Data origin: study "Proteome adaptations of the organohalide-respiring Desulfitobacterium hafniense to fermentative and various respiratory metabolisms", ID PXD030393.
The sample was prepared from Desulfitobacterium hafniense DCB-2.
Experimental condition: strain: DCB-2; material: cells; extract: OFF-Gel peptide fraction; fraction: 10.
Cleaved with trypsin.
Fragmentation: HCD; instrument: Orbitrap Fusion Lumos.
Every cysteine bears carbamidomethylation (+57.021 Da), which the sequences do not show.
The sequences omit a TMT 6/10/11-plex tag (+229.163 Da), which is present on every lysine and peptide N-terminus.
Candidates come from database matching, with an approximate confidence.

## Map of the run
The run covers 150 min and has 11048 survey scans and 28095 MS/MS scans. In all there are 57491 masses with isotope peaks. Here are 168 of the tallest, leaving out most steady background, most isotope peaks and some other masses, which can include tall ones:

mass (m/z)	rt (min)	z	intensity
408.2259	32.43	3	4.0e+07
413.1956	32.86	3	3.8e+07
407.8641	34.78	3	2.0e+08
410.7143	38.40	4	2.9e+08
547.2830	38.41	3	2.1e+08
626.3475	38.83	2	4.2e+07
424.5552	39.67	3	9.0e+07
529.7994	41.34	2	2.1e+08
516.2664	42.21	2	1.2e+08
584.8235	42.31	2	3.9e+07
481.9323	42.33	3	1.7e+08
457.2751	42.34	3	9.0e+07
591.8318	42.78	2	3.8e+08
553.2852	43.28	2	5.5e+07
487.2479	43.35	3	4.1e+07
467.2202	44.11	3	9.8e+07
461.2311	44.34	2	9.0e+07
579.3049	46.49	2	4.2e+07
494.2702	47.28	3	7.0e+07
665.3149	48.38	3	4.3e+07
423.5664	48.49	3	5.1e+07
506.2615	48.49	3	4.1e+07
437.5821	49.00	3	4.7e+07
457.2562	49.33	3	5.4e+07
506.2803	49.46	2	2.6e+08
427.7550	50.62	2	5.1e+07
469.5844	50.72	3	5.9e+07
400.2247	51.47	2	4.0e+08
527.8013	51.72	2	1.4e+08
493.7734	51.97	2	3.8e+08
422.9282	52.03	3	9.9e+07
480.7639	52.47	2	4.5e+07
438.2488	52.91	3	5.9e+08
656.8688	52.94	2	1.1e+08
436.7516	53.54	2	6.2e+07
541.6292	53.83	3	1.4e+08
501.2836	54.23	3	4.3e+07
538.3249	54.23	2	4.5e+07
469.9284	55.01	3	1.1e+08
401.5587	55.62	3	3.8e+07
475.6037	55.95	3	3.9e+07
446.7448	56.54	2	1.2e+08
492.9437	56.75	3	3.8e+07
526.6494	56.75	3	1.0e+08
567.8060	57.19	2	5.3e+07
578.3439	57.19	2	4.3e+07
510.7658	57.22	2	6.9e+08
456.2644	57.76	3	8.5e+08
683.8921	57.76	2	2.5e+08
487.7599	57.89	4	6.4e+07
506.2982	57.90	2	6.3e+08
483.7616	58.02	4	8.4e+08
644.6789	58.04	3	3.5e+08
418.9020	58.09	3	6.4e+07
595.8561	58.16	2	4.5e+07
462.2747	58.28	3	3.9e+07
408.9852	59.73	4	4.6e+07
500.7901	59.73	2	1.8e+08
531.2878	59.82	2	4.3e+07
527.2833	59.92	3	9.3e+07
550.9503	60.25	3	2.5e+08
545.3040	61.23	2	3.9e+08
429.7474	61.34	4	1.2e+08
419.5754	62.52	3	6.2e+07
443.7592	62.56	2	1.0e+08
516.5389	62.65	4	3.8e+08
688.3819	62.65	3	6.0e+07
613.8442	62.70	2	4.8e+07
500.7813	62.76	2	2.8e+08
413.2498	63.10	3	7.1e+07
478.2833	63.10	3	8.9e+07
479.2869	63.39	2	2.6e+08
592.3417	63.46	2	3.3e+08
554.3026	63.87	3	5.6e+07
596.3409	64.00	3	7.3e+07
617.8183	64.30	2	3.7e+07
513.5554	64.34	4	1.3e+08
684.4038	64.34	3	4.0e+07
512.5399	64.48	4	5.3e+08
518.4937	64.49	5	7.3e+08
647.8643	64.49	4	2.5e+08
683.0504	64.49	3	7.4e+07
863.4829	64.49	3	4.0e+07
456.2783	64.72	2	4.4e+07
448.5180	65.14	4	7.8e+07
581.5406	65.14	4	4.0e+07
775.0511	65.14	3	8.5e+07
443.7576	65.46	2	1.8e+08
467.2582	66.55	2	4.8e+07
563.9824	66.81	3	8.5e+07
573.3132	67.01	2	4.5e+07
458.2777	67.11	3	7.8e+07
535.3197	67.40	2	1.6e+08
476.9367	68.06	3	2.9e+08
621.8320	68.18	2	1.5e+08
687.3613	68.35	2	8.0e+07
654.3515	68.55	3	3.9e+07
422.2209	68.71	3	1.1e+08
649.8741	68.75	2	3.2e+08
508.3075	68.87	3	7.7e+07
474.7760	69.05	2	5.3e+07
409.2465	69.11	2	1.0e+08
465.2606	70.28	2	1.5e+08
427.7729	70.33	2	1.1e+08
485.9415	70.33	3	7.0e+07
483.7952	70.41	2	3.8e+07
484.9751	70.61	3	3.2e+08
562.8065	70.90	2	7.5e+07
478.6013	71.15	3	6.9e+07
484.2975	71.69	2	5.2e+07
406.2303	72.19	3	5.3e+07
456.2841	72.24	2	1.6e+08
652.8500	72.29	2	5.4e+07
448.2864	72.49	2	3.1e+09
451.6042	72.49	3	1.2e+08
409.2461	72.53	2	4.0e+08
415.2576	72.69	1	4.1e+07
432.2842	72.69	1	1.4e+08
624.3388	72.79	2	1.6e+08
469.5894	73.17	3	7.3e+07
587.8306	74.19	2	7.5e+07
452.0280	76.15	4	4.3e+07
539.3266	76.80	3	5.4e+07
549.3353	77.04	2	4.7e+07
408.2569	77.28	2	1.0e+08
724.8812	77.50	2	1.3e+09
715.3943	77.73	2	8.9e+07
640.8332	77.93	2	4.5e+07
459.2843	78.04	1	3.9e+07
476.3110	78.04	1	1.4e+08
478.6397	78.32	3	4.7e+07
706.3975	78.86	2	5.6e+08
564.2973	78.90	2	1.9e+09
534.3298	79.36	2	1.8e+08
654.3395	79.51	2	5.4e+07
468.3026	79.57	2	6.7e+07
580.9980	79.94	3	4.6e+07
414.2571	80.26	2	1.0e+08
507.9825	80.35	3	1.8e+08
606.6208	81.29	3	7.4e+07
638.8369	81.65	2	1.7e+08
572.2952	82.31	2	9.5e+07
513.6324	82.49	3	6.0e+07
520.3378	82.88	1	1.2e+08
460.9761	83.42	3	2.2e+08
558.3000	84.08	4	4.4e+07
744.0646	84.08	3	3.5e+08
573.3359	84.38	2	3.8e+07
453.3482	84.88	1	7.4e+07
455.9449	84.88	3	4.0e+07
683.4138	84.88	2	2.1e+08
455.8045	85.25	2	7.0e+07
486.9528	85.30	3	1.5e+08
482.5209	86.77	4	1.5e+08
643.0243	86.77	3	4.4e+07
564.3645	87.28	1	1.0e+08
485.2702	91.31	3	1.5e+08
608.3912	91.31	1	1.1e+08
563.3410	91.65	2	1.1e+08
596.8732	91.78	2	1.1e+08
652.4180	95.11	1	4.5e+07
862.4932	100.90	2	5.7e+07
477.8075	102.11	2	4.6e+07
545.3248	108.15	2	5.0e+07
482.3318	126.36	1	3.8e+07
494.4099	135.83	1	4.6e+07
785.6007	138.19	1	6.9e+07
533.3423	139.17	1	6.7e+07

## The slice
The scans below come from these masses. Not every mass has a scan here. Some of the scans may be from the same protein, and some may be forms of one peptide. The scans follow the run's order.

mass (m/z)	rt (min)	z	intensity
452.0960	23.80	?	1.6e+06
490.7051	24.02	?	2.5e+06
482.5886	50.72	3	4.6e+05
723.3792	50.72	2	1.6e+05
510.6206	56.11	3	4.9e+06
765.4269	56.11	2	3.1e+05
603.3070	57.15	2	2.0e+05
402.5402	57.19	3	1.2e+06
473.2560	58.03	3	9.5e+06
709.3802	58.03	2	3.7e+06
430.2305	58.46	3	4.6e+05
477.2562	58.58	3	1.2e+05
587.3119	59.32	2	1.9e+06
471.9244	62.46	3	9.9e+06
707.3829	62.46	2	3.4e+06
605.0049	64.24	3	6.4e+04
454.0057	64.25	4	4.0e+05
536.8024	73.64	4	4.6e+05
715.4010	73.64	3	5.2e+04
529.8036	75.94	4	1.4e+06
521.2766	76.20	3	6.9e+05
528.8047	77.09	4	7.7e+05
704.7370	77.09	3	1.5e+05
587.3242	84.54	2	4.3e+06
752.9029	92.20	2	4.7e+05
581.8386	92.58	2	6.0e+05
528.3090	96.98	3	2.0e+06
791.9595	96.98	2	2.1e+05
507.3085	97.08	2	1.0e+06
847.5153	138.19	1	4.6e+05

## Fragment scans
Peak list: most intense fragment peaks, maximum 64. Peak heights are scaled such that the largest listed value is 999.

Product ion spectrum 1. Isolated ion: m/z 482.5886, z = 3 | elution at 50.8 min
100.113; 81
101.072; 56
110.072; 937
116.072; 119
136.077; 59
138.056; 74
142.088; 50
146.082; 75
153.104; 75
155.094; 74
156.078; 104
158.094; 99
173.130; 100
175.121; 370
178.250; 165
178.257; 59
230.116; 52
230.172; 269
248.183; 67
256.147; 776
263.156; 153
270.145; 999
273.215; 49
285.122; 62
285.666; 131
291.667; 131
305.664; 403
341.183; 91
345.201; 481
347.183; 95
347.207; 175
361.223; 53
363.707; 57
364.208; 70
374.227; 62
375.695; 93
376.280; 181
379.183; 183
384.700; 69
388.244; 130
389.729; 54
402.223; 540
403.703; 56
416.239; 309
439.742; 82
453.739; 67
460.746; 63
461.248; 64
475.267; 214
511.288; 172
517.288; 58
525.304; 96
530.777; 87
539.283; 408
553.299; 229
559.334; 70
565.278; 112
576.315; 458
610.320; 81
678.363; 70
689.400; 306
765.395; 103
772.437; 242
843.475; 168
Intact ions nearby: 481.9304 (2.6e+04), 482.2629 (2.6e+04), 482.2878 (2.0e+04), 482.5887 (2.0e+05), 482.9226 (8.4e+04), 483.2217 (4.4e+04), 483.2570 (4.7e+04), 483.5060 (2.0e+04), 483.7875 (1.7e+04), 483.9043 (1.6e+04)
Plausible peptides: {"DAHQSLW(diox)ATR": "probable"}
From: Acetyl-CoA carboxylase, biotin carboxyl carrier protein (Dhaf_3508, B8FQ65)
Annotated peaks: 101.072 -> Q immonium | 110.072 -> H immonium | 158.094 -> y1-17 | 175.121 -> y1 | 230.172 -> intact tag | 341.183 -> b4^2+ | 345.201 -> b1 | 347.207 -> y3 | 375.695 -> b5-18^2+ | 384.700 -> b5^2+ | 388.244 -> a2 | 416.239 -> b2 | 525.304 -> a3 | 553.299 -> b3 | 565.278 -> y4 | 678.363 -> y5 | 765.395 -> y6

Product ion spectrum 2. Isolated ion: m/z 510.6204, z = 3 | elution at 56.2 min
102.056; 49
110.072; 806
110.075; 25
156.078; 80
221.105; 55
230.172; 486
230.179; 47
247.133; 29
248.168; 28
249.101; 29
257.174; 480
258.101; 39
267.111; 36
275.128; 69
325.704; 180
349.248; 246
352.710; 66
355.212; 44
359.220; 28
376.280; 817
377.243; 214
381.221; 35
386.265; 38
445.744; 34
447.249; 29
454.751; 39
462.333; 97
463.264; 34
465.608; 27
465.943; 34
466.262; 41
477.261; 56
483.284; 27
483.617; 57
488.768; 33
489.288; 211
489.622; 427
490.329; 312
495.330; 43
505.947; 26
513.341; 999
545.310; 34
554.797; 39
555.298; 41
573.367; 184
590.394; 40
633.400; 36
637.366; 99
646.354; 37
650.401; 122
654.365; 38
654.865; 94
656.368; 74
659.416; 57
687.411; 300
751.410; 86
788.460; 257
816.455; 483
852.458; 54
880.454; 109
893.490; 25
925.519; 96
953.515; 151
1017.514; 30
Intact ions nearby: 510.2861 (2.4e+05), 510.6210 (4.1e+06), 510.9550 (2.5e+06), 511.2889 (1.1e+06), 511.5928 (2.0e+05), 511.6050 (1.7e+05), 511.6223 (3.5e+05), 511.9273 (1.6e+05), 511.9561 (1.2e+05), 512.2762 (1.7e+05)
Plausible peptides: {"FLM(ox)NEHHK": "secure"}
From: Radical SAM domain protein (Dhaf_4341, B8FUS6)
Annotated peaks: 102.056 -> E immonium | 110.072 -> H immonium | 230.172 -> intact tag | 247.133 -> int(HH-28) | 249.101 -> int(EH-18) | 257.174 -> y2^2+ | 267.111 -> int(EH) | 275.128 -> int(HH) | 325.704 -> y3^2+ | 349.248 -> a1 | 376.280 -> y1 | 377.243 -> b1 | 381.221 -> y4-18^2+ | 447.249 -> y5^2+ | 462.333 -> a2 | 489.288 -> prec-64^3+ | 490.329 -> b2 | 495.330 -> y2-18 | 513.341 -> y2 | 573.367 -> b3-64 | 637.366 -> b3 | 650.401 -> y3 | 687.411 -> b4-64 | 751.410 -> b4 | 816.455 -> b5-64 | 852.458 -> a5 | 880.454 -> b5 | 893.490 -> y5 | 953.515 -> b6-64 | 1017.514 -> b6

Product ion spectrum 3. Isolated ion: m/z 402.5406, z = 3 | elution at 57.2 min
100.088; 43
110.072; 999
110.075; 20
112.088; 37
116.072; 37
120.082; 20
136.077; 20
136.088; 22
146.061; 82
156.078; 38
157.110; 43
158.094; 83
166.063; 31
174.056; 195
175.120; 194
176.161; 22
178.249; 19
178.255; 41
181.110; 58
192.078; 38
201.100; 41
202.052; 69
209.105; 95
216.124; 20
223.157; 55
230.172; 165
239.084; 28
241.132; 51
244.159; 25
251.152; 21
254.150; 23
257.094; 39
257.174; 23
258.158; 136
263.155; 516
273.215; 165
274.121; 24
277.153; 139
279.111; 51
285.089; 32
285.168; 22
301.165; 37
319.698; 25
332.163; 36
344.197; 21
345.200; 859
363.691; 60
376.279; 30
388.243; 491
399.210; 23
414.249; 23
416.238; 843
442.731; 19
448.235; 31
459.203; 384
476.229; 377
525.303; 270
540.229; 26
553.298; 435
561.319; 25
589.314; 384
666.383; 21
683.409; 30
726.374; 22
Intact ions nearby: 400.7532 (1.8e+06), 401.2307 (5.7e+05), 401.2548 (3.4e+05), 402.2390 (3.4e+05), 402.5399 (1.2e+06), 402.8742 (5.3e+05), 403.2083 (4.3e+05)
Plausible peptides: {"DAHIW(diox)M(ox)R": "probable"}
From: Formate dehydrogenase, alpha subunit (Dhaf_1398, B8FNS9)
Annotated peaks: 110.072 -> H immonium | 112.088 -> R-17 immonium | 157.110 -> y1-18 | 158.094 -> y1-17 | 175.120 -> y1 | 181.110 -> int(AH-28) | 209.105 -> int(AH) | 223.157 -> int(HI-28) | 230.172 -> intact tag | 251.152 -> int(HI) | 258.158 -> y2-64 | 277.153 -> b3^2+ | 332.163 -> int(IW(diox)) | 345.200 -> b1 | 388.243 -> a2 | 416.238 -> b2 | 442.731 -> b5^2+ | 476.229 -> y3-64 | 525.303 -> a3 | 540.229 -> y3 | 553.298 -> b3 | 589.314 -> y4-64 | 666.383 -> b4 | 726.374 -> y5-64

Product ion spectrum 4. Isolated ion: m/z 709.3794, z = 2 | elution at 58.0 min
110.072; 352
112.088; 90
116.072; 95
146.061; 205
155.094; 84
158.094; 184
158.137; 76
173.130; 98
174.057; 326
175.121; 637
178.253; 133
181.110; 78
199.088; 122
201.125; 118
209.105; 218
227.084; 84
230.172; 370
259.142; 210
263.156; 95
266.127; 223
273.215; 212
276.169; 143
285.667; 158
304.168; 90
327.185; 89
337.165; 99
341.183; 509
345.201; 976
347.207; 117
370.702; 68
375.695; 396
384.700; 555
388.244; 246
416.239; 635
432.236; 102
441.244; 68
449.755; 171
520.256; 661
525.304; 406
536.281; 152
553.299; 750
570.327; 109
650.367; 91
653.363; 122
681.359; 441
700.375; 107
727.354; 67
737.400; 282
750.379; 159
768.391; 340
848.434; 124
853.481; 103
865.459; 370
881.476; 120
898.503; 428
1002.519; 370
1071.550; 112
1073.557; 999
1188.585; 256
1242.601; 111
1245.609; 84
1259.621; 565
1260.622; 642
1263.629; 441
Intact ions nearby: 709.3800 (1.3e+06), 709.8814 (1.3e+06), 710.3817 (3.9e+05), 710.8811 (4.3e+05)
Compared with scan 1, the neutral mass is about 28.00 Da lighter. Shared peaks include that scan's b1, b2, b3, b5^2+, y1 and y3. Moved by the same mass: that scan's y5 to 650.367, y6 to 737.400.
Plausible peptides: {"DAHQSLW(kyn)ATR": "probable"}
From: Acetyl-CoA carboxylase, biotin carboxyl carrier protein (Dhaf_3508, B8FQ65)
Annotated peaks: 110.072 -> H immonium | 112.088 -> R-17 immonium | 158.094 -> y1-17 | 173.130 -> int(SL-28) | 175.121 -> y1 | 181.110 -> int(AH-28) | 201.125 -> int(SL) | 209.105 -> int(AH) | 230.172 -> intact tag | 259.142 -> y2-17 | 266.127 -> int(HQ) | 276.169 -> y2 | 304.168 -> int(LW(kyn)) | 337.165 -> int(AHQ) | 345.201 -> b1 | 347.207 -> y3 | 375.695 -> b5-18^2+ | 384.700 -> b5^2+ | 388.244 -> a2 | 416.239 -> b2 | 432.236 -> b6-18^2+ | 441.244 -> b6^2+ | 520.256 -> y4-17 | 525.304 -> a3 | 536.281 -> b7^2+ | 553.299 -> b3 | 650.367 -> y5 | 653.363 -> a4 | 681.359 -> b4 | 700.375 -> prec-18^2+ | 737.400 -> y6 | 750.379 -> b5-18 | 768.391 -> b5 | 848.434 -> y7-17 | 853.481 -> a6 | 865.459 -> y7 | 881.476 -> b6 | 1002.519 -> y8 | 1071.550 -> b7 | 1073.557 -> y9

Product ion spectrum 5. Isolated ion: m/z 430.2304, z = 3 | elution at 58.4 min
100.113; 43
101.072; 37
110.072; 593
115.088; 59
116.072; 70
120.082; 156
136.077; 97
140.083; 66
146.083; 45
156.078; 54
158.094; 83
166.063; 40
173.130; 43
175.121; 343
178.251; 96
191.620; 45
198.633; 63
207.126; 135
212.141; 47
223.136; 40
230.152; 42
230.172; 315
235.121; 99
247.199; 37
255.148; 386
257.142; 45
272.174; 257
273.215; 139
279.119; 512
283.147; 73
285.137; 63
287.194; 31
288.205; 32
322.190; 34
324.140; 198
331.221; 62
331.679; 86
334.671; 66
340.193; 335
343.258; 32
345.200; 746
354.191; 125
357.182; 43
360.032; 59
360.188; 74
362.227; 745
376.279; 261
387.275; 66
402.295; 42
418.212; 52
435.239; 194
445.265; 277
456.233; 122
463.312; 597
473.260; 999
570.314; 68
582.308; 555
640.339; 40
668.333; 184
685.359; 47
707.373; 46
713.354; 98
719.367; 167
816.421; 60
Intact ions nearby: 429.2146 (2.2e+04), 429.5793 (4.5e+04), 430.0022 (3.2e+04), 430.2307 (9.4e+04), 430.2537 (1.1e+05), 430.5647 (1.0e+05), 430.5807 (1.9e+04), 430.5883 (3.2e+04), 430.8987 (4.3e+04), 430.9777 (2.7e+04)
Plausible peptides: {"DQPHFYPR": "secure"}
From: 5-methylthioadenosine/S-adenosylhomocysteine deaminase (mtaD, B8FRL9)
Annotated peaks: 101.072 -> Q immonium | 110.072 -> H immonium | 120.082 -> F immonium | 136.077 -> Y immonium | 158.094 -> y1-17 | 175.121 -> y1 | 207.126 -> int(PH-28) | 230.172 -> intact tag | 235.121 -> int(PH) | 255.148 -> y2-17 | 257.142 -> int(HF-28) | 272.174 -> y2 | 283.147 -> y4-17^2+ | 285.137 -> int(HF) | 345.200 -> b1 | 354.191 -> b4^2+ | 360.188 -> y5^2+ | 418.212 -> y3-17 | 435.239 -> y3 | 445.265 -> a2 | 456.233 -> b2-17 | 473.260 -> b2 | 570.314 -> b3 | 582.308 -> y4 | 707.373 -> b4 | 719.367 -> y5 | 816.421 -> y6

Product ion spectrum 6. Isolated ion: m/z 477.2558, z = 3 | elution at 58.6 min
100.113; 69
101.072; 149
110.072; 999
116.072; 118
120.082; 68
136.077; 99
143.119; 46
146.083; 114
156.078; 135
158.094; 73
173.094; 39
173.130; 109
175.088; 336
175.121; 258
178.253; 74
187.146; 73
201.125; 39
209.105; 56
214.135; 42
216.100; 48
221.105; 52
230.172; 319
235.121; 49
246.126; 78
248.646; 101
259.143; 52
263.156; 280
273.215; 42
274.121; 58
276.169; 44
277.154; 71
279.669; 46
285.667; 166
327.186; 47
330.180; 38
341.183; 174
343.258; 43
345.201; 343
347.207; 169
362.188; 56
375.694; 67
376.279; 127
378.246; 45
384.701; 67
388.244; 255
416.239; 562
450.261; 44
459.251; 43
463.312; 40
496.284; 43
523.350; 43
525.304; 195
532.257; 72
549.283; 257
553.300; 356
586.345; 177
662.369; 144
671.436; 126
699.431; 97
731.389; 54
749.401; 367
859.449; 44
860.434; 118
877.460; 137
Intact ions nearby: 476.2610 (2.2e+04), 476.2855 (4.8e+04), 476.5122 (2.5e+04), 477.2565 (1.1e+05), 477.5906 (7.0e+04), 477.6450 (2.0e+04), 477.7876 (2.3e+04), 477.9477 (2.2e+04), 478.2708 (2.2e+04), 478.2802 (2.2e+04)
Relative to scan 4, this peptide measures about 12.00 Da heavier. Shared peaks include scan 4's b1, b2, b3, b5^2+, y1, y2 and y3. Moved by the same mass: scan 4's y5 to 662.369, y6 to 749.401, y7 to 877.460.
Plausible peptides: {"DAHQSLW(ox)ATR": "probable"}
From: Acetyl-CoA carboxylase, biotin carboxyl carrier protein (Dhaf_3508, B8FQ65)
Annotated peaks: 101.072 -> Q immonium | 110.072 -> H immonium | 158.094 -> y1-17 | 173.094 -> int(AT) | 173.130 -> int(SL-28) | 175.121 -> y1 | 201.125 -> int(SL) | 209.105 -> int(AH) | 216.100 -> int(QS) | 230.172 -> intact tag | 246.126 -> int(W(ox)A-28) | 259.143 -> y2-17 | 274.121 -> int(W(ox)A) | 276.169 -> y2 | 277.154 -> b3^2+ | 330.180 -> y3-17 | 341.183 -> b4^2+ | 345.201 -> b1 | 347.207 -> y3 | 375.694 -> b5-18^2+ | 384.701 -> b5^2+ | 388.244 -> a2 | 416.239 -> b2 | 525.304 -> a3 | 532.257 -> y4-17 | 549.283 -> y4 | 553.300 -> b3 | 662.369 -> y5 | 731.389 -> y6-18 | 749.401 -> y6 | 859.449 -> y7-18 | 860.434 -> y7-17 | 877.460 -> y7

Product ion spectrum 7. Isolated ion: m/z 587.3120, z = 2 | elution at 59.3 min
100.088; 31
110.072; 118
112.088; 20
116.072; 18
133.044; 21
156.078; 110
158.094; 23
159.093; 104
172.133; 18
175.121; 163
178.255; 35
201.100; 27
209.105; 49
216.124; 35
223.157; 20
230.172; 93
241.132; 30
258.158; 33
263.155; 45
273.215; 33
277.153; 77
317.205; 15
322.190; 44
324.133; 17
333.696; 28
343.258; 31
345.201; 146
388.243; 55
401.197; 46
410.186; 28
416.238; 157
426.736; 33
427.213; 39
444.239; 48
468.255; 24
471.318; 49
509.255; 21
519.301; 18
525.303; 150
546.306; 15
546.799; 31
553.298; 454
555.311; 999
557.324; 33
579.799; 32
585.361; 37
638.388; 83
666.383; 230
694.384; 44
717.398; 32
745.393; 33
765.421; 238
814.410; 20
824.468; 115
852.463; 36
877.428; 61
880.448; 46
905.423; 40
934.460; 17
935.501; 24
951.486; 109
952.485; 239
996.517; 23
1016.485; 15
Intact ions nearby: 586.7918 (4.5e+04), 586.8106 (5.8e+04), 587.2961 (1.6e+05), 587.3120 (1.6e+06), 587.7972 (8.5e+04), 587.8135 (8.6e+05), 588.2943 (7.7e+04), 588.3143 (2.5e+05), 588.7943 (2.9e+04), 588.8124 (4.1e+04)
Against scan 3, the neutral mass is about 31.99 Da lighter. The peaks in common include scan 3's b1, b2, b3, b4 and y1. Moved by the same mass, divided by the ion's charge: scan 3's b5^2+ to 426.736.
Plausible peptides: {"DAHIWM(ox)R": "secure"}
From: Formate dehydrogenase, alpha subunit (Dhaf_1398, B8FNS9)
Annotated peaks: 110.072 -> H immonium | 112.088 -> R-17 immonium | 158.094 -> y1-17 | 159.093 -> W immonium | 175.121 -> y1 | 230.172 -> intact tag | 258.158 -> y2-64 | 317.205 -> a1 | 322.190 -> int(AHI) | 333.696 -> b4^2+ | 345.201 -> b1 | 388.243 -> a2 | 416.238 -> b2 | 426.736 -> b5^2+ | 444.239 -> y3-64 | 525.303 -> a3 | 553.298 -> b3 | 555.311 -> prec-64^2+ | 557.324 -> y4-64 | 638.388 -> a4 | 666.383 -> b4 | 694.384 -> y5-64 | 765.421 -> y6-64 | 824.468 -> a5 | 852.463 -> b5 | 935.501 -> b6-64

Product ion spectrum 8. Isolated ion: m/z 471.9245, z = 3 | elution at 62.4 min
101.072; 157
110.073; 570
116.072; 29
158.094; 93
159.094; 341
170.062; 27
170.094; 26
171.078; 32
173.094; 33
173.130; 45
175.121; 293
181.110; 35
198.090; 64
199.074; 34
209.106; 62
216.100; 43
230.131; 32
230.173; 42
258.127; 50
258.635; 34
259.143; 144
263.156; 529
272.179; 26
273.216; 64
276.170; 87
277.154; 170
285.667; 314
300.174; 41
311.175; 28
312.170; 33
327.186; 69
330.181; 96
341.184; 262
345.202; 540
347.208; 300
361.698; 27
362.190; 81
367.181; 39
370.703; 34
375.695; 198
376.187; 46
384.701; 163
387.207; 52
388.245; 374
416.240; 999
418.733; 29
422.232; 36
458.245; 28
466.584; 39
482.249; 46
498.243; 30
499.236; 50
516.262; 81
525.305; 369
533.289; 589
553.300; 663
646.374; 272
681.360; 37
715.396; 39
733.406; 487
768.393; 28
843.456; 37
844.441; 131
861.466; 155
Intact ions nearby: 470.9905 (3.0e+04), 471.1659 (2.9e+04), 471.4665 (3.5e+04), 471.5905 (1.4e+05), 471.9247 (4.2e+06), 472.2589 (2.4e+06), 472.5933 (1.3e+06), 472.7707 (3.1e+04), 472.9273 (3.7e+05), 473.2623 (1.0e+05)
Compared with scan 4, this peptide measures about 3.99 Da lighter. Shared peaks include that scan's b2, b3, b4, b5, b5^2+, y1, y2 and y3. Shifted by that mass: scan 4's y5 to 646.374, y6 to 733.406, y7 to 861.466.
Plausible peptides: {"DAHQSLWATR": "secure"}
From: Acetyl-CoA carboxylase, biotin carboxyl carrier protein (Dhaf_3508, B8FQ65)
Annotated peaks: 101.072 -> Q immonium | 110.073 -> H immonium | 158.094 -> y1-17 | 159.094 -> W immonium | 173.094 -> int(AT) | 175.121 -> y1 | 181.110 -> int(AH-28) | 198.090 -> int(QS-18) | 209.106 -> int(AH) | 216.100 -> int(QS) | 230.131 -> int(WA-28) | 230.173 -> intact tag | 258.127 -> int(WA) | 258.635 -> y4-17^2+ | 259.143 -> y2-17 | 272.179 -> int(LW-28) | 276.170 -> y2 | 277.154 -> b3^2+ | 300.174 -> int(LW) | 330.181 -> y3-17 | 341.184 -> b4^2+ | 345.202 -> b1 | 347.208 -> y3 | 375.695 -> b5-18^2+ | 376.187 -> b5-17^2+ | 384.701 -> b5^2+ | 387.207 -> int(SLW) | 388.245 -> a2 | 416.240 -> b2 | 422.232 -> y7-18^2+ | 458.245 -> int(SLWA) | 516.262 -> y4-17 | 525.305 -> a3 | 533.289 -> y4 | 553.300 -> b3 | 646.374 -> y5 | 681.360 -> b4 | 715.396 -> y6-18 | 733.406 -> y6 | 768.393 -> b5 | 843.456 -> y7-18 | 844.441 -> y7-17 | 861.466 -> y7

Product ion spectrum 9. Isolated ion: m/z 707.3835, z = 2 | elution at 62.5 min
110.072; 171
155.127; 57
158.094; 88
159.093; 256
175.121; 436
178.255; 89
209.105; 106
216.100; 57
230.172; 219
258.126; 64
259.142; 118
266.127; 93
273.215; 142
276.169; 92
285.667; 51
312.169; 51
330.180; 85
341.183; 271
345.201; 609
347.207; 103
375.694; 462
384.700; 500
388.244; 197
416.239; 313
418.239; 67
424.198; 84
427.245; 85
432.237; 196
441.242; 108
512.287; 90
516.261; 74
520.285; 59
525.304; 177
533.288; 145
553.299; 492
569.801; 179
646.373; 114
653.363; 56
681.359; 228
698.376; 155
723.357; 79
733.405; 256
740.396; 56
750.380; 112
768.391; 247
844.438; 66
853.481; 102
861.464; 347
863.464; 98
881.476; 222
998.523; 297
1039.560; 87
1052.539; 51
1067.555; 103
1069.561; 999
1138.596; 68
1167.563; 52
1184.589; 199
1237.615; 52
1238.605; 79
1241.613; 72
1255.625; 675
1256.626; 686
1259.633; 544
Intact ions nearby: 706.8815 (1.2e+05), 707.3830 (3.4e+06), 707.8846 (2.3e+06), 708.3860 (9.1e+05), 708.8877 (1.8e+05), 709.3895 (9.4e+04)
Same neutral mass as scan 8, in a different charge state and at about the same time. Recurring here: that scan's b5^2+, y1, y2, y3, y4, y5, y6 and y7.
Plausible peptides: {"DAHQSLWATR": "secure"}
From: Acetyl-CoA carboxylase, biotin carboxyl carrier protein (Dhaf_3508, B8FQ65)
Annotated peaks: 110.072 -> H immonium | 158.094 -> y1-17 | 159.093 -> W immonium | 175.121 -> y1 | 209.105 -> int(AH) | 216.100 -> int(QS) | 230.172 -> intact tag | 258.126 -> int(WA) | 259.142 -> y2-17 | 266.127 -> int(HQ) | 276.169 -> y2 | 330.180 -> y3-17 | 345.201 -> b1 | 347.207 -> y3 | 375.694 -> b5-18^2+ | 384.700 -> b5^2+ | 388.244 -> a2 | 416.239 -> b2 | 424.198 -> int(AHQS) | 432.237 -> b6-18^2+ | 441.242 -> b6^2+ | 516.261 -> y4-17 | 525.304 -> a3 | 533.288 -> y4 | 553.299 -> b3 | 569.801 -> b8^2+ | 646.373 -> y5 | 653.363 -> a4 | 681.359 -> b4 | 698.376 -> prec-18^2+ | 733.405 -> y6 | 740.396 -> a5 | 750.380 -> b5-18 | 768.391 -> b5 | 844.438 -> y7-17 | 853.481 -> a6 | 861.464 -> y7 | 863.464 -> b6-18 | 881.476 -> b6 | 998.523 -> y8 | 1039.560 -> a7 | 1052.539 -> y9-17 | 1067.555 -> b7 | 1069.561 -> y9 | 1138.596 -> b8

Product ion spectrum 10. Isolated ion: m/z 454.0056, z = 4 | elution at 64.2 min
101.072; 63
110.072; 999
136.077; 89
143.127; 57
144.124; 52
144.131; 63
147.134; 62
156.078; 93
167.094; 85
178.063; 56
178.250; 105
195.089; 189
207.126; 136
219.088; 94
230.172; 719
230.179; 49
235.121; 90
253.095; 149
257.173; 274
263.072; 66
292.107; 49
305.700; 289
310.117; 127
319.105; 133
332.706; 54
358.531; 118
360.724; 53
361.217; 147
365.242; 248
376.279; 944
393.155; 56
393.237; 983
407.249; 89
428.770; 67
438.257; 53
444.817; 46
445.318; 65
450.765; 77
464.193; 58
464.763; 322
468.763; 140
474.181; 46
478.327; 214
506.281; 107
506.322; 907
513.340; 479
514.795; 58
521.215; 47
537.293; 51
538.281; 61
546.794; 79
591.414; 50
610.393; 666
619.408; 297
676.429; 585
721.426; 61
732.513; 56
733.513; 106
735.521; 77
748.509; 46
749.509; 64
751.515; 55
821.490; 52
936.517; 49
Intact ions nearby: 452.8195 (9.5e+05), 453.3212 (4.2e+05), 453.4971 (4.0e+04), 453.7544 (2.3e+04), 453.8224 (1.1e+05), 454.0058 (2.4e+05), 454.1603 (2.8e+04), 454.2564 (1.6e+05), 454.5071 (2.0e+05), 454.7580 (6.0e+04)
Plausible peptides: {"YLLGHDM(ox)QPHK": "secure"}
From: Respiratory-chain NADH dehydrogenase domain 51 kDa subunit (Dhaf_4896, B8G0F4)
Annotated peaks: 101.072 -> Q immonium | 110.072 -> H immonium | 136.077 -> Y immonium | 167.094 -> int(GH-28) | 195.089 -> int(GH) | 207.126 -> int(PH-28) | 230.172 -> intact tag | 235.121 -> int(PH) | 253.095 -> int(HD) | 257.173 -> y2^2+ | 263.072 -> int(DM(ox)) | 305.700 -> y3^2+ | 310.117 -> int(GHD) | 361.217 -> y4-17^2+ | 365.242 -> a1 | 376.279 -> y1 | 393.237 -> b1 | 407.249 -> b5^2+ | 464.763 -> b6^2+ | 478.327 -> a2 | 506.322 -> b2 | 513.340 -> y2 | 538.281 -> b7^2+ | 591.414 -> a3 | 610.393 -> y3 | 619.408 -> b3 | 676.429 -> b4 | 721.426 -> y4-17 | 821.490 -> y5-64 | 936.517 -> y6-64

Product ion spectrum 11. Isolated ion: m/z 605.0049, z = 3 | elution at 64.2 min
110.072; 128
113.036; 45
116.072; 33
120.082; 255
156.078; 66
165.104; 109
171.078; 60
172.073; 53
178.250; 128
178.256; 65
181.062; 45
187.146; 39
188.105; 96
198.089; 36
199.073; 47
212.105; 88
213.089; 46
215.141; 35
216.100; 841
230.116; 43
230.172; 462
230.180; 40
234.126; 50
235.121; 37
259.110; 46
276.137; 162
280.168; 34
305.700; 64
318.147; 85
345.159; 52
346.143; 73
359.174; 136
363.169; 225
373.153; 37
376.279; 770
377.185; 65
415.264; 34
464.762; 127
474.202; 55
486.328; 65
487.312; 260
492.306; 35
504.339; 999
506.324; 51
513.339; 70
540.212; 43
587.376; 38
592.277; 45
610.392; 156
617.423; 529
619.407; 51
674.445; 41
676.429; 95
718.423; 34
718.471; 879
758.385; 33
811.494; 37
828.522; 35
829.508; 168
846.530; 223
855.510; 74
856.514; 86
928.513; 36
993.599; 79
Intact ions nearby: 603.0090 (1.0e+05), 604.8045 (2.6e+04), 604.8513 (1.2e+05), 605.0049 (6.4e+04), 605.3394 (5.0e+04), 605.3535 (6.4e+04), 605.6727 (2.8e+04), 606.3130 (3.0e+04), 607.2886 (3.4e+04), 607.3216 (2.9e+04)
Same neutral mass as scan 10, at another charge and at about the same time. Recurring here: scan 10's b2, b3, b4, b6^2+, y1, y2, y3 and y3^2+.
Plausible peptides: {"YLLGHDM(ox)QPHK": "secure"}
From: Respiratory-chain NADH dehydrogenase domain 51 kDa subunit (Dhaf_4896, B8G0F4)
Annotated peaks: 110.072 -> H immonium | 230.172 -> intact tag | 305.700 -> y3^2+ | 376.279 -> y1 | 464.762 -> b6^2+ | 506.324 -> b2 | 513.339 -> y2 | 610.392 -> y3 | 619.407 -> b3 | 676.429 -> b4 | 928.513 -> b6

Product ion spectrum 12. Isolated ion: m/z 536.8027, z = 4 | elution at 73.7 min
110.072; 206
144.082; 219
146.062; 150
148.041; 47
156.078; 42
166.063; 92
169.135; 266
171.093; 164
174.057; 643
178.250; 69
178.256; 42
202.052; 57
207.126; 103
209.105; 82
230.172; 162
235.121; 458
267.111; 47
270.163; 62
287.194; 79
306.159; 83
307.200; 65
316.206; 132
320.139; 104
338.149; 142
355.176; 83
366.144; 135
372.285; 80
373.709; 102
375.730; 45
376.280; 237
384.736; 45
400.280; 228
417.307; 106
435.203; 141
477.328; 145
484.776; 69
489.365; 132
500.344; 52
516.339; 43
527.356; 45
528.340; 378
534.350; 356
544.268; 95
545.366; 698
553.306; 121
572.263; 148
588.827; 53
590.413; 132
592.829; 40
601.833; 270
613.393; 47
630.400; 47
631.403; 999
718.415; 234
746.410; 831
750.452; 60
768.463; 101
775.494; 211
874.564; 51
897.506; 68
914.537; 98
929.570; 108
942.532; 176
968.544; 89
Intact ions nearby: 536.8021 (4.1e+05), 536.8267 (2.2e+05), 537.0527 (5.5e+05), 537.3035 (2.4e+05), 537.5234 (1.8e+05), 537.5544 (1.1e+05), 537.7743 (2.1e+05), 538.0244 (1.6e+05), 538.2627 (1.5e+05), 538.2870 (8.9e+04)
Plausible peptides: {"GLQW(diox)PVPHAEHPGTK": "probable"}
From: Formate dehydrogenase, alpha subunit (Dhaf_1398, B8FNS9)
Annotated peaks: 110.072 -> H immonium | 207.126 -> int(PH-28) | 209.105 -> int(HA) | 230.172 -> intact tag | 235.121 -> int(PH) | 267.111 -> int(EH) | 287.194 -> b1 | 306.159 -> int(PHA) | 307.200 -> y4-18^2+ | 316.206 -> y4^2+ | 320.139 -> int(HAE-18) | 338.149 -> int(HAE) | 372.285 -> a2 | 375.730 -> y5-18^2+ | 376.280 -> y1 | 384.736 -> y5^2+ | 400.280 -> b2 | 435.203 -> int(PHAE) | 477.328 -> y2 | 484.776 -> y7^2+ | 500.344 -> a3 | 516.339 -> y3-18 | 528.340 -> b3 | 534.350 -> y3 | 553.306 -> y8^2+ | 572.263 -> int(PHAEH) | 588.827 -> b8^2+ | 592.829 -> y9-18^2+ | 601.833 -> y9^2+ | 613.393 -> y4-18 | 631.403 -> y4 | 718.415 -> a4 | 746.410 -> b4 | 750.452 -> y5-18 | 768.463 -> y5 | 897.506 -> y6 | 914.537 -> a6 | 942.532 -> b6 | 968.544 -> y7

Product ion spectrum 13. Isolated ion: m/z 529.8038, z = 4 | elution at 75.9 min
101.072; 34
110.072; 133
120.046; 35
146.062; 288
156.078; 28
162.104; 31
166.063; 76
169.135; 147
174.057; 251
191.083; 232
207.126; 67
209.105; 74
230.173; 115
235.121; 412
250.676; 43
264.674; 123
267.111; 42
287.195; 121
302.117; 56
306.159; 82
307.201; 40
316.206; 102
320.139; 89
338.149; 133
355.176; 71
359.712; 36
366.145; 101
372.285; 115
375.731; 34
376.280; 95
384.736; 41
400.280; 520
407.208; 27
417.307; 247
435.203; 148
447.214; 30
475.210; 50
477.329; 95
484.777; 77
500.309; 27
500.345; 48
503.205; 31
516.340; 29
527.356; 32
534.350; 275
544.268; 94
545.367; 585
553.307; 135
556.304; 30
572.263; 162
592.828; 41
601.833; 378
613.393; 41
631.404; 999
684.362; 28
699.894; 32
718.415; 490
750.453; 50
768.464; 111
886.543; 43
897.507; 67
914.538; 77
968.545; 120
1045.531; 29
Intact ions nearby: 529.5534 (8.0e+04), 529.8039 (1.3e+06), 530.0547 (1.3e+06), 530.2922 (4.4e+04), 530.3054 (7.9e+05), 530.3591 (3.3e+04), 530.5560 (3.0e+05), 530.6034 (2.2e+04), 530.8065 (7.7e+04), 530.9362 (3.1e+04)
Relative to scan 12, this peptide measures about 28.00 Da lighter. Recurring here: that scan's y4^2+, y5, y5^2+, y6, y7, y7^2+, y8^2+ and y9^2+. Shifted by that mass: that scan's b4 to 718.415, b6 to 914.538.
Plausible peptides: {"GLQW(kyn)PVPHAEHPGTK": "probable"}
From: Formate dehydrogenase, alpha subunit (Dhaf_1398, B8FNS9)
Annotated peaks: 101.072 -> Q immonium | 110.072 -> H immonium | 207.126 -> int(PH-28) | 209.105 -> int(HA) | 230.173 -> intact tag | 235.121 -> int(PH) | 267.111 -> int(EH) | 287.195 -> b1 | 306.159 -> int(PHA) | 307.201 -> y4-18^2+ | 316.206 -> y4^2+ | 320.139 -> int(HAE-18) | 338.149 -> int(HAE) | 372.285 -> a2 | 375.731 -> y5-18^2+ | 376.280 -> y1 | 384.736 -> y5^2+ | 400.280 -> b2 | 435.203 -> int(PHAE) | 475.210 -> int(HAEH) | 477.329 -> y2 | 484.777 -> y7^2+ | 500.345 -> a3 | 516.340 -> y3-18 | 534.350 -> y3 | 553.307 -> y8^2+ | 572.263 -> int(PHAEH) | 592.828 -> y9-18^2+ | 601.833 -> y9^2+ | 613.393 -> y4-18 | 631.404 -> y4 | 699.894 -> y11^2+ | 718.415 -> b4 | 750.453 -> y5-18 | 768.464 -> y5 | 886.543 -> a6 | 897.507 -> y6 | 914.538 -> b6 | 968.545 -> y7

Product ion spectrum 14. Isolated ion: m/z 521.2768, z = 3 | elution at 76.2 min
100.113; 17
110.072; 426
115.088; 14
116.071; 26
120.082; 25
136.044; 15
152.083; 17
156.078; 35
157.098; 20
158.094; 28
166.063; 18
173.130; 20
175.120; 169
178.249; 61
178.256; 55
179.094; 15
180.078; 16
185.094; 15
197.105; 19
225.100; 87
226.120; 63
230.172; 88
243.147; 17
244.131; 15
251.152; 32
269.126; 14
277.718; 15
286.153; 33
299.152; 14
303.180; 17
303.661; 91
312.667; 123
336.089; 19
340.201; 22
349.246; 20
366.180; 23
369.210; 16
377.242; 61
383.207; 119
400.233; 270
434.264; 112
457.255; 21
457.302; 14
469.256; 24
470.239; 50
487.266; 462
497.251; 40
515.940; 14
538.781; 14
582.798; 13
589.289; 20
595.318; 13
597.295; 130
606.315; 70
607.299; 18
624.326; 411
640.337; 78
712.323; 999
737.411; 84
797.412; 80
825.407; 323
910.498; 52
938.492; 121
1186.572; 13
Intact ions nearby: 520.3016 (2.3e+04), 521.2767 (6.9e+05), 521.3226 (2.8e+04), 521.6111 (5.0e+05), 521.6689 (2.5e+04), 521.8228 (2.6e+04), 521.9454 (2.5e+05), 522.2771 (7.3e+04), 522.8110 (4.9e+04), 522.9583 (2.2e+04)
Plausible peptides: {"FGM(diox)DLIHSPQR": "probable"}
From: Formate dehydrogenase, alpha subunit (Dhaf_1398, B8FNS9)
Annotated peaks: 110.072 -> H immonium | 120.082 -> F immonium | 157.098 -> int(SP-28) | 158.094 -> y1-17 | 175.120 -> y1 | 185.094 -> int(SP) | 197.105 -> int(HS-28) | 225.100 -> int(HS) | 226.120 -> int(PQ) | 230.172 -> intact tag | 251.152 -> int(IH) | 286.153 -> y2-17 | 303.180 -> y2 | 303.661 -> y5-18^2+ | 312.667 -> y5^2+ | 336.089 -> int(GM(diox)D) | 349.246 -> a1 | 369.210 -> y6^2+ | 377.242 -> b1 | 383.207 -> y3-17 | 400.233 -> y3 | 434.264 -> b2 | 469.256 -> y4-18 | 470.239 -> y4-17 | 487.266 -> y4 | 597.295 -> b3 | 606.315 -> y5-18 | 607.299 -> y5-17 | 624.326 -> y5 | 712.323 -> b4 | 737.411 -> y6 | 797.412 -> a5 | 825.407 -> b5 | 910.498 -> a6 | 938.492 -> b6

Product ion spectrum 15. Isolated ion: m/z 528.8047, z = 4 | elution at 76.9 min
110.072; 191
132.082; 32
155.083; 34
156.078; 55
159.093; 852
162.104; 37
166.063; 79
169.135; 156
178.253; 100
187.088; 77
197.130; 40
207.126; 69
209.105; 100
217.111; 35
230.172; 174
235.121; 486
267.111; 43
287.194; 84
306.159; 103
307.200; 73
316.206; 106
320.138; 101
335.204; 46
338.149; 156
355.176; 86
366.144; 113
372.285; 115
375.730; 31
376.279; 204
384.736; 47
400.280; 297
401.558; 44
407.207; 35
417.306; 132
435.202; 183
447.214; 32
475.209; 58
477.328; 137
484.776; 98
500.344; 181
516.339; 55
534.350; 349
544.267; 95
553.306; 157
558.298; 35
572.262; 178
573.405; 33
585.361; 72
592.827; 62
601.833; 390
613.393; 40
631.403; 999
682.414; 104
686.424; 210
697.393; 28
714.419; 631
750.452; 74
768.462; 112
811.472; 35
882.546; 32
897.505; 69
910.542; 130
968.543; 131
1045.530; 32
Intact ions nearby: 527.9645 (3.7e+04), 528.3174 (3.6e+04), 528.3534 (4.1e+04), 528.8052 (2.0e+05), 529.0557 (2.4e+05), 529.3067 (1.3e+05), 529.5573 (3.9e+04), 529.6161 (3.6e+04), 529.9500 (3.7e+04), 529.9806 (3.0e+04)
Compared with scan 13, the neutral mass is about 4.00 Da lighter. Recurring here: scan 13's y4^2+, y5, y5^2+, y6, y7, y7^2+, y8^2+ and y9^2+. Moved by the same mass: that scan's b4 to 714.419, b6 to 910.542.
Plausible peptides: {"GLQWPVPHAEHPGTK": "secure"}
From: Formate dehydrogenase, alpha subunit (Dhaf_1398, B8FNS9)
Annotated peaks: 110.072 -> H immonium | 155.083 -> int(PG) | 159.093 -> W immonium | 169.135 -> int(PV-28) | 197.130 -> int(PV) | 207.126 -> int(PH-28) | 209.105 -> int(HA) | 230.172 -> intact tag | 235.121 -> int(PH) | 267.111 -> int(EH) | 287.194 -> b1 | 306.159 -> int(PHA) | 307.200 -> y4-18^2+ | 316.206 -> y4^2+ | 320.138 -> int(HAE-18) | 338.149 -> int(HAE) | 372.285 -> a2 | 375.730 -> y5-18^2+ | 376.279 -> y1 | 384.736 -> y5^2+ | 400.280 -> b2 | 401.558 -> y9^3+ | 435.202 -> int(PHAE) | 475.209 -> int(HAEH) | 477.328 -> y2 | 484.776 -> y7^2+ | 500.344 -> a3 | 516.339 -> y3-18 | 534.350 -> y3 | 553.306 -> y8^2+ | 572.262 -> int(PHAEH) | 592.827 -> y9-18^2+ | 601.833 -> y9^2+ | 613.393 -> y4-18 | 631.403 -> y4 | 686.424 -> a4 | 697.393 -> b4-17 | 714.419 -> b4 | 750.452 -> y5-18 | 768.462 -> y5 | 811.472 -> b5 | 882.546 -> a6 | 897.505 -> y6 | 910.542 -> b6 | 968.543 -> y7

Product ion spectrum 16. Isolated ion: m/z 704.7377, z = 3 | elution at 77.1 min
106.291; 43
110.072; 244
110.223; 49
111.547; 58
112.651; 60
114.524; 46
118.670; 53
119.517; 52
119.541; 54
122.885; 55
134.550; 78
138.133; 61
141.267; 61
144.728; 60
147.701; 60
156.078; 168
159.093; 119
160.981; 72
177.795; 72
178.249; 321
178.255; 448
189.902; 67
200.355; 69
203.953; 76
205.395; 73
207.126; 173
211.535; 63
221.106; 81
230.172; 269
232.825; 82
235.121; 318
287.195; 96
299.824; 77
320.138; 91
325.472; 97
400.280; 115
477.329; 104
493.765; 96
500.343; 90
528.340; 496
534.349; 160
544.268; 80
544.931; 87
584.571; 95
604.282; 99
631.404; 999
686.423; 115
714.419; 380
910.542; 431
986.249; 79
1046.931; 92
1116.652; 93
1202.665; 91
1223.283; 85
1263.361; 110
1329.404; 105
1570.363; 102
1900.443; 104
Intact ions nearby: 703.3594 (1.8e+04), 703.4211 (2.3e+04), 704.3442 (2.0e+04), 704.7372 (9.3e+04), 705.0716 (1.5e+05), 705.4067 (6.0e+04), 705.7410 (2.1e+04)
Same neutral mass as scan 15, at another charge and at about the same time. The peaks in common include scan 15's b1, b2, b4, b6, y2, y3 and y4.
Plausible peptides: {"GLQWPVPHAEHPGTK": "secure"}
From: Formate dehydrogenase, alpha subunit (Dhaf_1398, B8FNS9)
Annotated peaks: 110.072 -> H immonium | 159.093 -> W immonium | 207.126 -> int(PH-28) | 230.172 -> intact tag | 235.121 -> int(PH) | 287.195 -> b1 | 400.280 -> b2 | 477.329 -> y2 | 500.343 -> a3 | 528.340 -> b3 | 534.349 -> y3 | 631.404 -> y4 | 686.423 -> a4 | 714.419 -> b4 | 910.542 -> b6 | 1202.665 -> y9

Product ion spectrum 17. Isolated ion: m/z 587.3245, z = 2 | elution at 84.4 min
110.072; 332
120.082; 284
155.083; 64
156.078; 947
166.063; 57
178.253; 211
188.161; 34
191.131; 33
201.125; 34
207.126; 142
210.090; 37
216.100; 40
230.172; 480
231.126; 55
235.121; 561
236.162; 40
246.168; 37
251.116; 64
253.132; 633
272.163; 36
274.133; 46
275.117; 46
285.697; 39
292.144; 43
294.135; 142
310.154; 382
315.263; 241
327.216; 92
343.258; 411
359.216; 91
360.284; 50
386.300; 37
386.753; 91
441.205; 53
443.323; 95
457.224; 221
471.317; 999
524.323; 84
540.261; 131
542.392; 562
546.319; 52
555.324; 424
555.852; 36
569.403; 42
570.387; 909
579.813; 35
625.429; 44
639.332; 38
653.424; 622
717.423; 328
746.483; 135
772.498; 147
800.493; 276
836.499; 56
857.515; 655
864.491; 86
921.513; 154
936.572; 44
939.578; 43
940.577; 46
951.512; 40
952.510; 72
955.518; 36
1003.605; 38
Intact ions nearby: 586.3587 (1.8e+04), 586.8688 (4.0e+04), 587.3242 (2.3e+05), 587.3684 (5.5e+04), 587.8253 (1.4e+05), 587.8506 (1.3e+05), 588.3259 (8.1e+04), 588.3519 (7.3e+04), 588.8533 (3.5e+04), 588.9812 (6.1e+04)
Plausible peptides: {"IQVM(ox)FGPH": "secure"}
From: 5-methylthioadenosine/S-adenosylhomocysteine deaminase (mtaD, B8FRL9)
Annotated peaks: 110.072 -> H immonium | 120.082 -> F immonium | 155.083 -> int(GP) | 156.078 -> y1 | 230.172 -> intact tag | 235.121 -> y2-18 | 253.132 -> y2 | 292.144 -> y3-18 | 310.154 -> y3 | 315.263 -> a1 | 343.258 -> b1 | 443.323 -> a2 | 457.224 -> y4 | 471.317 -> b2 | 540.261 -> y5-64 | 542.392 -> a3 | 555.324 -> prec-64^2+ | 570.387 -> b3 | 639.332 -> y6-64 | 653.424 -> b4-64 | 717.423 -> b4 | 800.493 -> b5-64 | 836.499 -> a5 | 857.515 -> b6-64 | 864.491 -> b5 | 921.513 -> b6

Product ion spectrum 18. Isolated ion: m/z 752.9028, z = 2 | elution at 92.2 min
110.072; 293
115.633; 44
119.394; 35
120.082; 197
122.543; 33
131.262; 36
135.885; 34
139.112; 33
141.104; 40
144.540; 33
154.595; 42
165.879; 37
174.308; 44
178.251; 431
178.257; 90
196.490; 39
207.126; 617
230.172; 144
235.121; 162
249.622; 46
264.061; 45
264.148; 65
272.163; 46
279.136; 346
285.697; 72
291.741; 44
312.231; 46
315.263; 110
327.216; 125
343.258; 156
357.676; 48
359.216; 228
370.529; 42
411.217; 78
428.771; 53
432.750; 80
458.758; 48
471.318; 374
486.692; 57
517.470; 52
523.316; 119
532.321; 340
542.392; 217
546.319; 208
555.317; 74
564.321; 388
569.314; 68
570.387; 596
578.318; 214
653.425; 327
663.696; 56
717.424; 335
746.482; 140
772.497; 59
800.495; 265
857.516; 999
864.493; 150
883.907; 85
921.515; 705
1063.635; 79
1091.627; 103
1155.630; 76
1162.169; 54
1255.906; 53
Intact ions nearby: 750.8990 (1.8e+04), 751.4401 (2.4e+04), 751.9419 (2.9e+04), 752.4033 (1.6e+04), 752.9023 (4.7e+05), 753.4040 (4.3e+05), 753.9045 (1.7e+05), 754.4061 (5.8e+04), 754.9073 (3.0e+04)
Against scan 17, this peptide measures about 331.16 Da heavier. Shared peaks include that scan's b1, b2, b3, b4, b5 and b6.
Plausible peptides: {"IQVM(ox)FGPHAPY": "secure"}
From: 5-methylthioadenosine/S-adenosylhomocysteine deaminase (mtaD, B8FRL9)
Annotated peaks: 110.072 -> H immonium | 120.082 -> F immonium | 230.172 -> intact tag | 279.136 -> y2 | 315.263 -> a1 | 343.258 -> b1 | 471.318 -> b2 | 542.392 -> a3 | 569.314 -> b8-18^2+ | 570.387 -> b3 | 578.318 -> b8^2+ | 653.425 -> b4-64 | 717.424 -> b4 | 800.495 -> b5-64 | 857.516 -> b6-64 | 864.493 -> b5 | 921.515 -> b6 | 1091.627 -> b8-64 | 1155.630 -> b8

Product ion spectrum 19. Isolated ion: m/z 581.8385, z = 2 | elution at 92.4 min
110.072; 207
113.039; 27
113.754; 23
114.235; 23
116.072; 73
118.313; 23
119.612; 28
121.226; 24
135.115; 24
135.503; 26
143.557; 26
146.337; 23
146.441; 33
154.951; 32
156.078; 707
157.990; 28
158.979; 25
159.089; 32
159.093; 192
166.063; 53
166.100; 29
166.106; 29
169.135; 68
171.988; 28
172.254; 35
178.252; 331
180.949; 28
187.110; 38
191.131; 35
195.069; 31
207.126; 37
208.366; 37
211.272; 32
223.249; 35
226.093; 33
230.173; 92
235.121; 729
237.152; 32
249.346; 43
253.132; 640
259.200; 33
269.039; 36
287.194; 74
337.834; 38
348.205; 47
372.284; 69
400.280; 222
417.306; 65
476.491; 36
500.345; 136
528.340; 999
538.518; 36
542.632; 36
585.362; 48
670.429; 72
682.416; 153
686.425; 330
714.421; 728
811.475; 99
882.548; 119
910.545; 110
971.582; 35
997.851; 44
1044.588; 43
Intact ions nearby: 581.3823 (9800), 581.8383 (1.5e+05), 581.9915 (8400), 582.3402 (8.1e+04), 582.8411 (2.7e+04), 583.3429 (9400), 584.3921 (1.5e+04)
Compared with scan 15, this peptide measures about 949.53 Da lighter. Recurring here: that scan's b1, b2, b4, b5 and b6.
Plausible peptides: {"GLQWPVPH": "secure"}
From: Formate dehydrogenase, alpha subunit (Dhaf_1398, B8FNS9)
Annotated peaks: 110.072 -> H immonium | 156.078 -> y1 | 159.093 -> W immonium | 230.173 -> intact tag | 235.121 -> y2-18 | 253.132 -> y2 | 259.200 -> a1 | 287.194 -> b1 | 372.284 -> a2 | 400.280 -> b2 | 500.345 -> a3 | 528.340 -> b3 | 686.425 -> a4 | 714.421 -> b4 | 811.475 -> b5 | 882.548 -> a6 | 910.545 -> b6

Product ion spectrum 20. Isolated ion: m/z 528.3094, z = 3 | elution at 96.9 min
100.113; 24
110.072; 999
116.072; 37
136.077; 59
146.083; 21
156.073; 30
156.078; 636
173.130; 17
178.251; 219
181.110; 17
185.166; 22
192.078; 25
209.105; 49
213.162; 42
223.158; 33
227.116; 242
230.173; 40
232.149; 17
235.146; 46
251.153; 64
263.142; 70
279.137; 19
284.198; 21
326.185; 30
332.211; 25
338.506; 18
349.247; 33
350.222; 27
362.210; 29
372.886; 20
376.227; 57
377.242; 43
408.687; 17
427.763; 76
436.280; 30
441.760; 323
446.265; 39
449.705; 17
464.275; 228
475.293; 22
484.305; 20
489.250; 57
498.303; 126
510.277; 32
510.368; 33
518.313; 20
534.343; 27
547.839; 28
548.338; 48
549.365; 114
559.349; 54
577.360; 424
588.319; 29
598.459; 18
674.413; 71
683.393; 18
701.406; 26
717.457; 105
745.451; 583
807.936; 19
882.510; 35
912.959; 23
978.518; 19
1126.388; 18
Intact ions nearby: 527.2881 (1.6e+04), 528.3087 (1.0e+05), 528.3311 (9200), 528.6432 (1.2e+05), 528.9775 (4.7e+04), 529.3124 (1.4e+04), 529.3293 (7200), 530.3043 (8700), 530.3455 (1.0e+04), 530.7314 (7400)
Plausible peptides: {"FSIPAHLVYVAH": "secure"}
From: 5-methylthioadenosine/S-adenosylhomocysteine deaminase (mtaD, B8FRL9)
Annotated peaks: 110.072 -> H immonium | 136.077 -> Y immonium | 156.078 -> y1 | 185.166 -> int(LV-28) | 209.105 -> y2-18 | 213.162 -> int(LV) | 223.158 -> int(HL-28) | 227.116 -> y2 | 230.173 -> intact tag | 235.146 -> int(VY-28) | 251.153 -> int(HL) | 263.142 -> int(VY) | 326.185 -> y3 | 349.247 -> a1 | 350.222 -> int(HLV) | 362.210 -> int(VYV) | 376.227 -> int(LVY) | 377.242 -> b1 | 436.280 -> a2 | 441.760 -> b6^2+ | 446.265 -> b2-18 | 464.275 -> b2 | 475.293 -> int(LVYV) | 489.250 -> y4 | 498.303 -> b7^2+ | 518.313 -> int(PAHLV) | 547.839 -> b8^2+ | 549.365 -> a3 | 559.349 -> b3-18 | 577.360 -> b3 | 588.319 -> y5 | 674.413 -> b4 | 701.406 -> y6 | 717.457 -> a5 | 745.451 -> b5 | 882.510 -> b6

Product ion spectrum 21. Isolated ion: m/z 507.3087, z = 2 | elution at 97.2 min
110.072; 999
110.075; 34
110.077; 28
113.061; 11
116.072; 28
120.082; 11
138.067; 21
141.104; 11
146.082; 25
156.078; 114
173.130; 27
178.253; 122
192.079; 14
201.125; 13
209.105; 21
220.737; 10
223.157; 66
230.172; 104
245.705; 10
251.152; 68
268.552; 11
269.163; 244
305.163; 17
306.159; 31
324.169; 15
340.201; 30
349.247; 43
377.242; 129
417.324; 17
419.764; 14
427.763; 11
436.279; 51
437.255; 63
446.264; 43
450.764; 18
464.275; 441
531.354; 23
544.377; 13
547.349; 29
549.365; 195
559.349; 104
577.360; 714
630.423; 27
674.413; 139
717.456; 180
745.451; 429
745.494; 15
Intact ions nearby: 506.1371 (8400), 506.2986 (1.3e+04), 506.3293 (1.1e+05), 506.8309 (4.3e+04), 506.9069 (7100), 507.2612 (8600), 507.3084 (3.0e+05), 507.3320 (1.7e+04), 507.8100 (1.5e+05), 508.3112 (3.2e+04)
Relative to scan 20, the neutral mass is about 569.30 Da lighter. Shared peaks include that scan's b1, b2, b3, b4 and b5.
Plausible peptides: {"FSIPAHL": "probable"}
From: 5-methylthioadenosine/S-adenosylhomocysteine deaminase (mtaD, B8FRL9)
Annotated peaks: 110.072 -> H immonium | 120.082 -> F immonium | 173.130 -> int(SI-28) | 201.125 -> int(SI) | 209.105 -> int(AH) | 230.172 -> intact tag | 251.152 -> y2-18 | 269.163 -> y2 | 306.159 -> int(PAH) | 340.201 -> y3 | 349.247 -> a1 | 377.242 -> b1 | 436.279 -> a2 | 437.255 -> y4 | 446.264 -> b2-18 | 464.275 -> b2 | 549.365 -> a3 | 559.349 -> b3-18 | 577.360 -> b3 | 674.413 -> b4 | 717.456 -> a5 | 745.451 -> b5

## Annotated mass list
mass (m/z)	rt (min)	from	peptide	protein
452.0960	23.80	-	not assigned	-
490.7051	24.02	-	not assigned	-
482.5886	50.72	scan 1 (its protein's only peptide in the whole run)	DAHQSLW(diox)ATR	Acetyl-CoA carboxylase, biotin carboxyl carrier protein (B8FQ65) (rests on one peptide)
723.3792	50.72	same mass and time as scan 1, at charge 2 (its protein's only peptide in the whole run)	DAHQSLW(diox)ATR	Acetyl-CoA carboxylase, biotin carboxyl carrier protein (B8FQ65) (rests on one peptide)
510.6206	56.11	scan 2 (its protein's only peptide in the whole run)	FLM(ox)NEHHK	Radical SAM domain protein (B8FUS6) (rests on one peptide)
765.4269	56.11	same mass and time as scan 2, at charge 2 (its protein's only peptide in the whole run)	FLM(ox)NEHHK	Radical SAM domain protein (B8FUS6) (rests on one peptide)
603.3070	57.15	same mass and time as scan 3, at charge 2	DAHIW(diox)M(ox)R	Formate dehydrogenase, alpha subunit (B8FNS9)
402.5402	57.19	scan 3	DAHIW(diox)M(ox)R	Formate dehydrogenase, alpha subunit (B8FNS9)
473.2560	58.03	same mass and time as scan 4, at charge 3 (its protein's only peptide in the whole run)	DAHQSLW(kyn)ATR	Acetyl-CoA carboxylase, biotin carboxyl carrier protein (B8FQ65) (rests on one peptide)
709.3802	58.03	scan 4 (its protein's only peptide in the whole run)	DAHQSLW(kyn)ATR	Acetyl-CoA carboxylase, biotin carboxyl carrier protein (B8FQ65) (rests on one peptide)
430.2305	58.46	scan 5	DQPHFYPR	mtaD
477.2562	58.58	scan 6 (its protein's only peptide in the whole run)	DAHQSLW(ox)ATR	Acetyl-CoA carboxylase, biotin carboxyl carrier protein (B8FQ65) (rests on one peptide)
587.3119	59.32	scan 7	DAHIWM(ox)R	Formate dehydrogenase, alpha subunit (B8FNS9)
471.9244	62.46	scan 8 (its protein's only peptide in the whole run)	DAHQSLWATR	Acetyl-CoA carboxylase, biotin carboxyl carrier protein (B8FQ65) (rests on one peptide)
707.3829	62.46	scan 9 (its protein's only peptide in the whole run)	DAHQSLWATR	Acetyl-CoA carboxylase, biotin carboxyl carrier protein (B8FQ65) (rests on one peptide)
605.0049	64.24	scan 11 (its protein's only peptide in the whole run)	YLLGHDM(ox)QPHK	Respiratory-chain NADH dehydrogenase domain 51 kDa subunit (B8G0F4) (rests on one peptide)
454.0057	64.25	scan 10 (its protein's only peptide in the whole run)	YLLGHDM(ox)QPHK	Respiratory-chain NADH dehydrogenase domain 51 kDa subunit (B8G0F4) (rests on one peptide)
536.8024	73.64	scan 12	GLQW(diox)PVPHAEHPGTK	Formate dehydrogenase, alpha subunit (B8FNS9)
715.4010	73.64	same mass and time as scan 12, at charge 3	GLQW(diox)PVPHAEHPGTK	Formate dehydrogenase, alpha subunit (B8FNS9)
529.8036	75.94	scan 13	GLQW(kyn)PVPHAEHPGTK	Formate dehydrogenase, alpha subunit (B8FNS9)
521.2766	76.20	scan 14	FGM(diox)DLIHSPQR	Formate dehydrogenase, alpha subunit (B8FNS9)
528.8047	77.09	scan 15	GLQWPVPHAEHPGTK	Formate dehydrogenase, alpha subunit (B8FNS9)
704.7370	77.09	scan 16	GLQWPVPHAEHPGTK	Formate dehydrogenase, alpha subunit (B8FNS9)
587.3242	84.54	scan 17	IQVM(ox)FGPH	mtaD
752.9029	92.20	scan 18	IQVM(ox)FGPHAPY	mtaD
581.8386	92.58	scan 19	GLQWPVPH	Formate dehydrogenase, alpha subunit (B8FNS9)
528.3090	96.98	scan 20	FSIPAHLVYVAH	mtaD
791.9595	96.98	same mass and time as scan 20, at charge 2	FSIPAHLVYVAH	mtaD
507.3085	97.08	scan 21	FSIPAHL	mtaD
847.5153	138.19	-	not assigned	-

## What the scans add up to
- Scans 3, 7, 12, 13, 14, 15, 16 and 19: 4 peptides of Formate dehydrogenase, alpha subunit (Dhaf_1398, B8FNS9). These scans cover residues 267-277, 424-430 and 736-750 of its 893 residues.
- Scans 5, 17, 18, 20 and 21: 5 peptides of 5-methylthioadenosine/S-adenosylhomocysteine deaminase (mtaD, B8FRL9). These scans cover residues 178-188 and 369-388 of its 431 residues.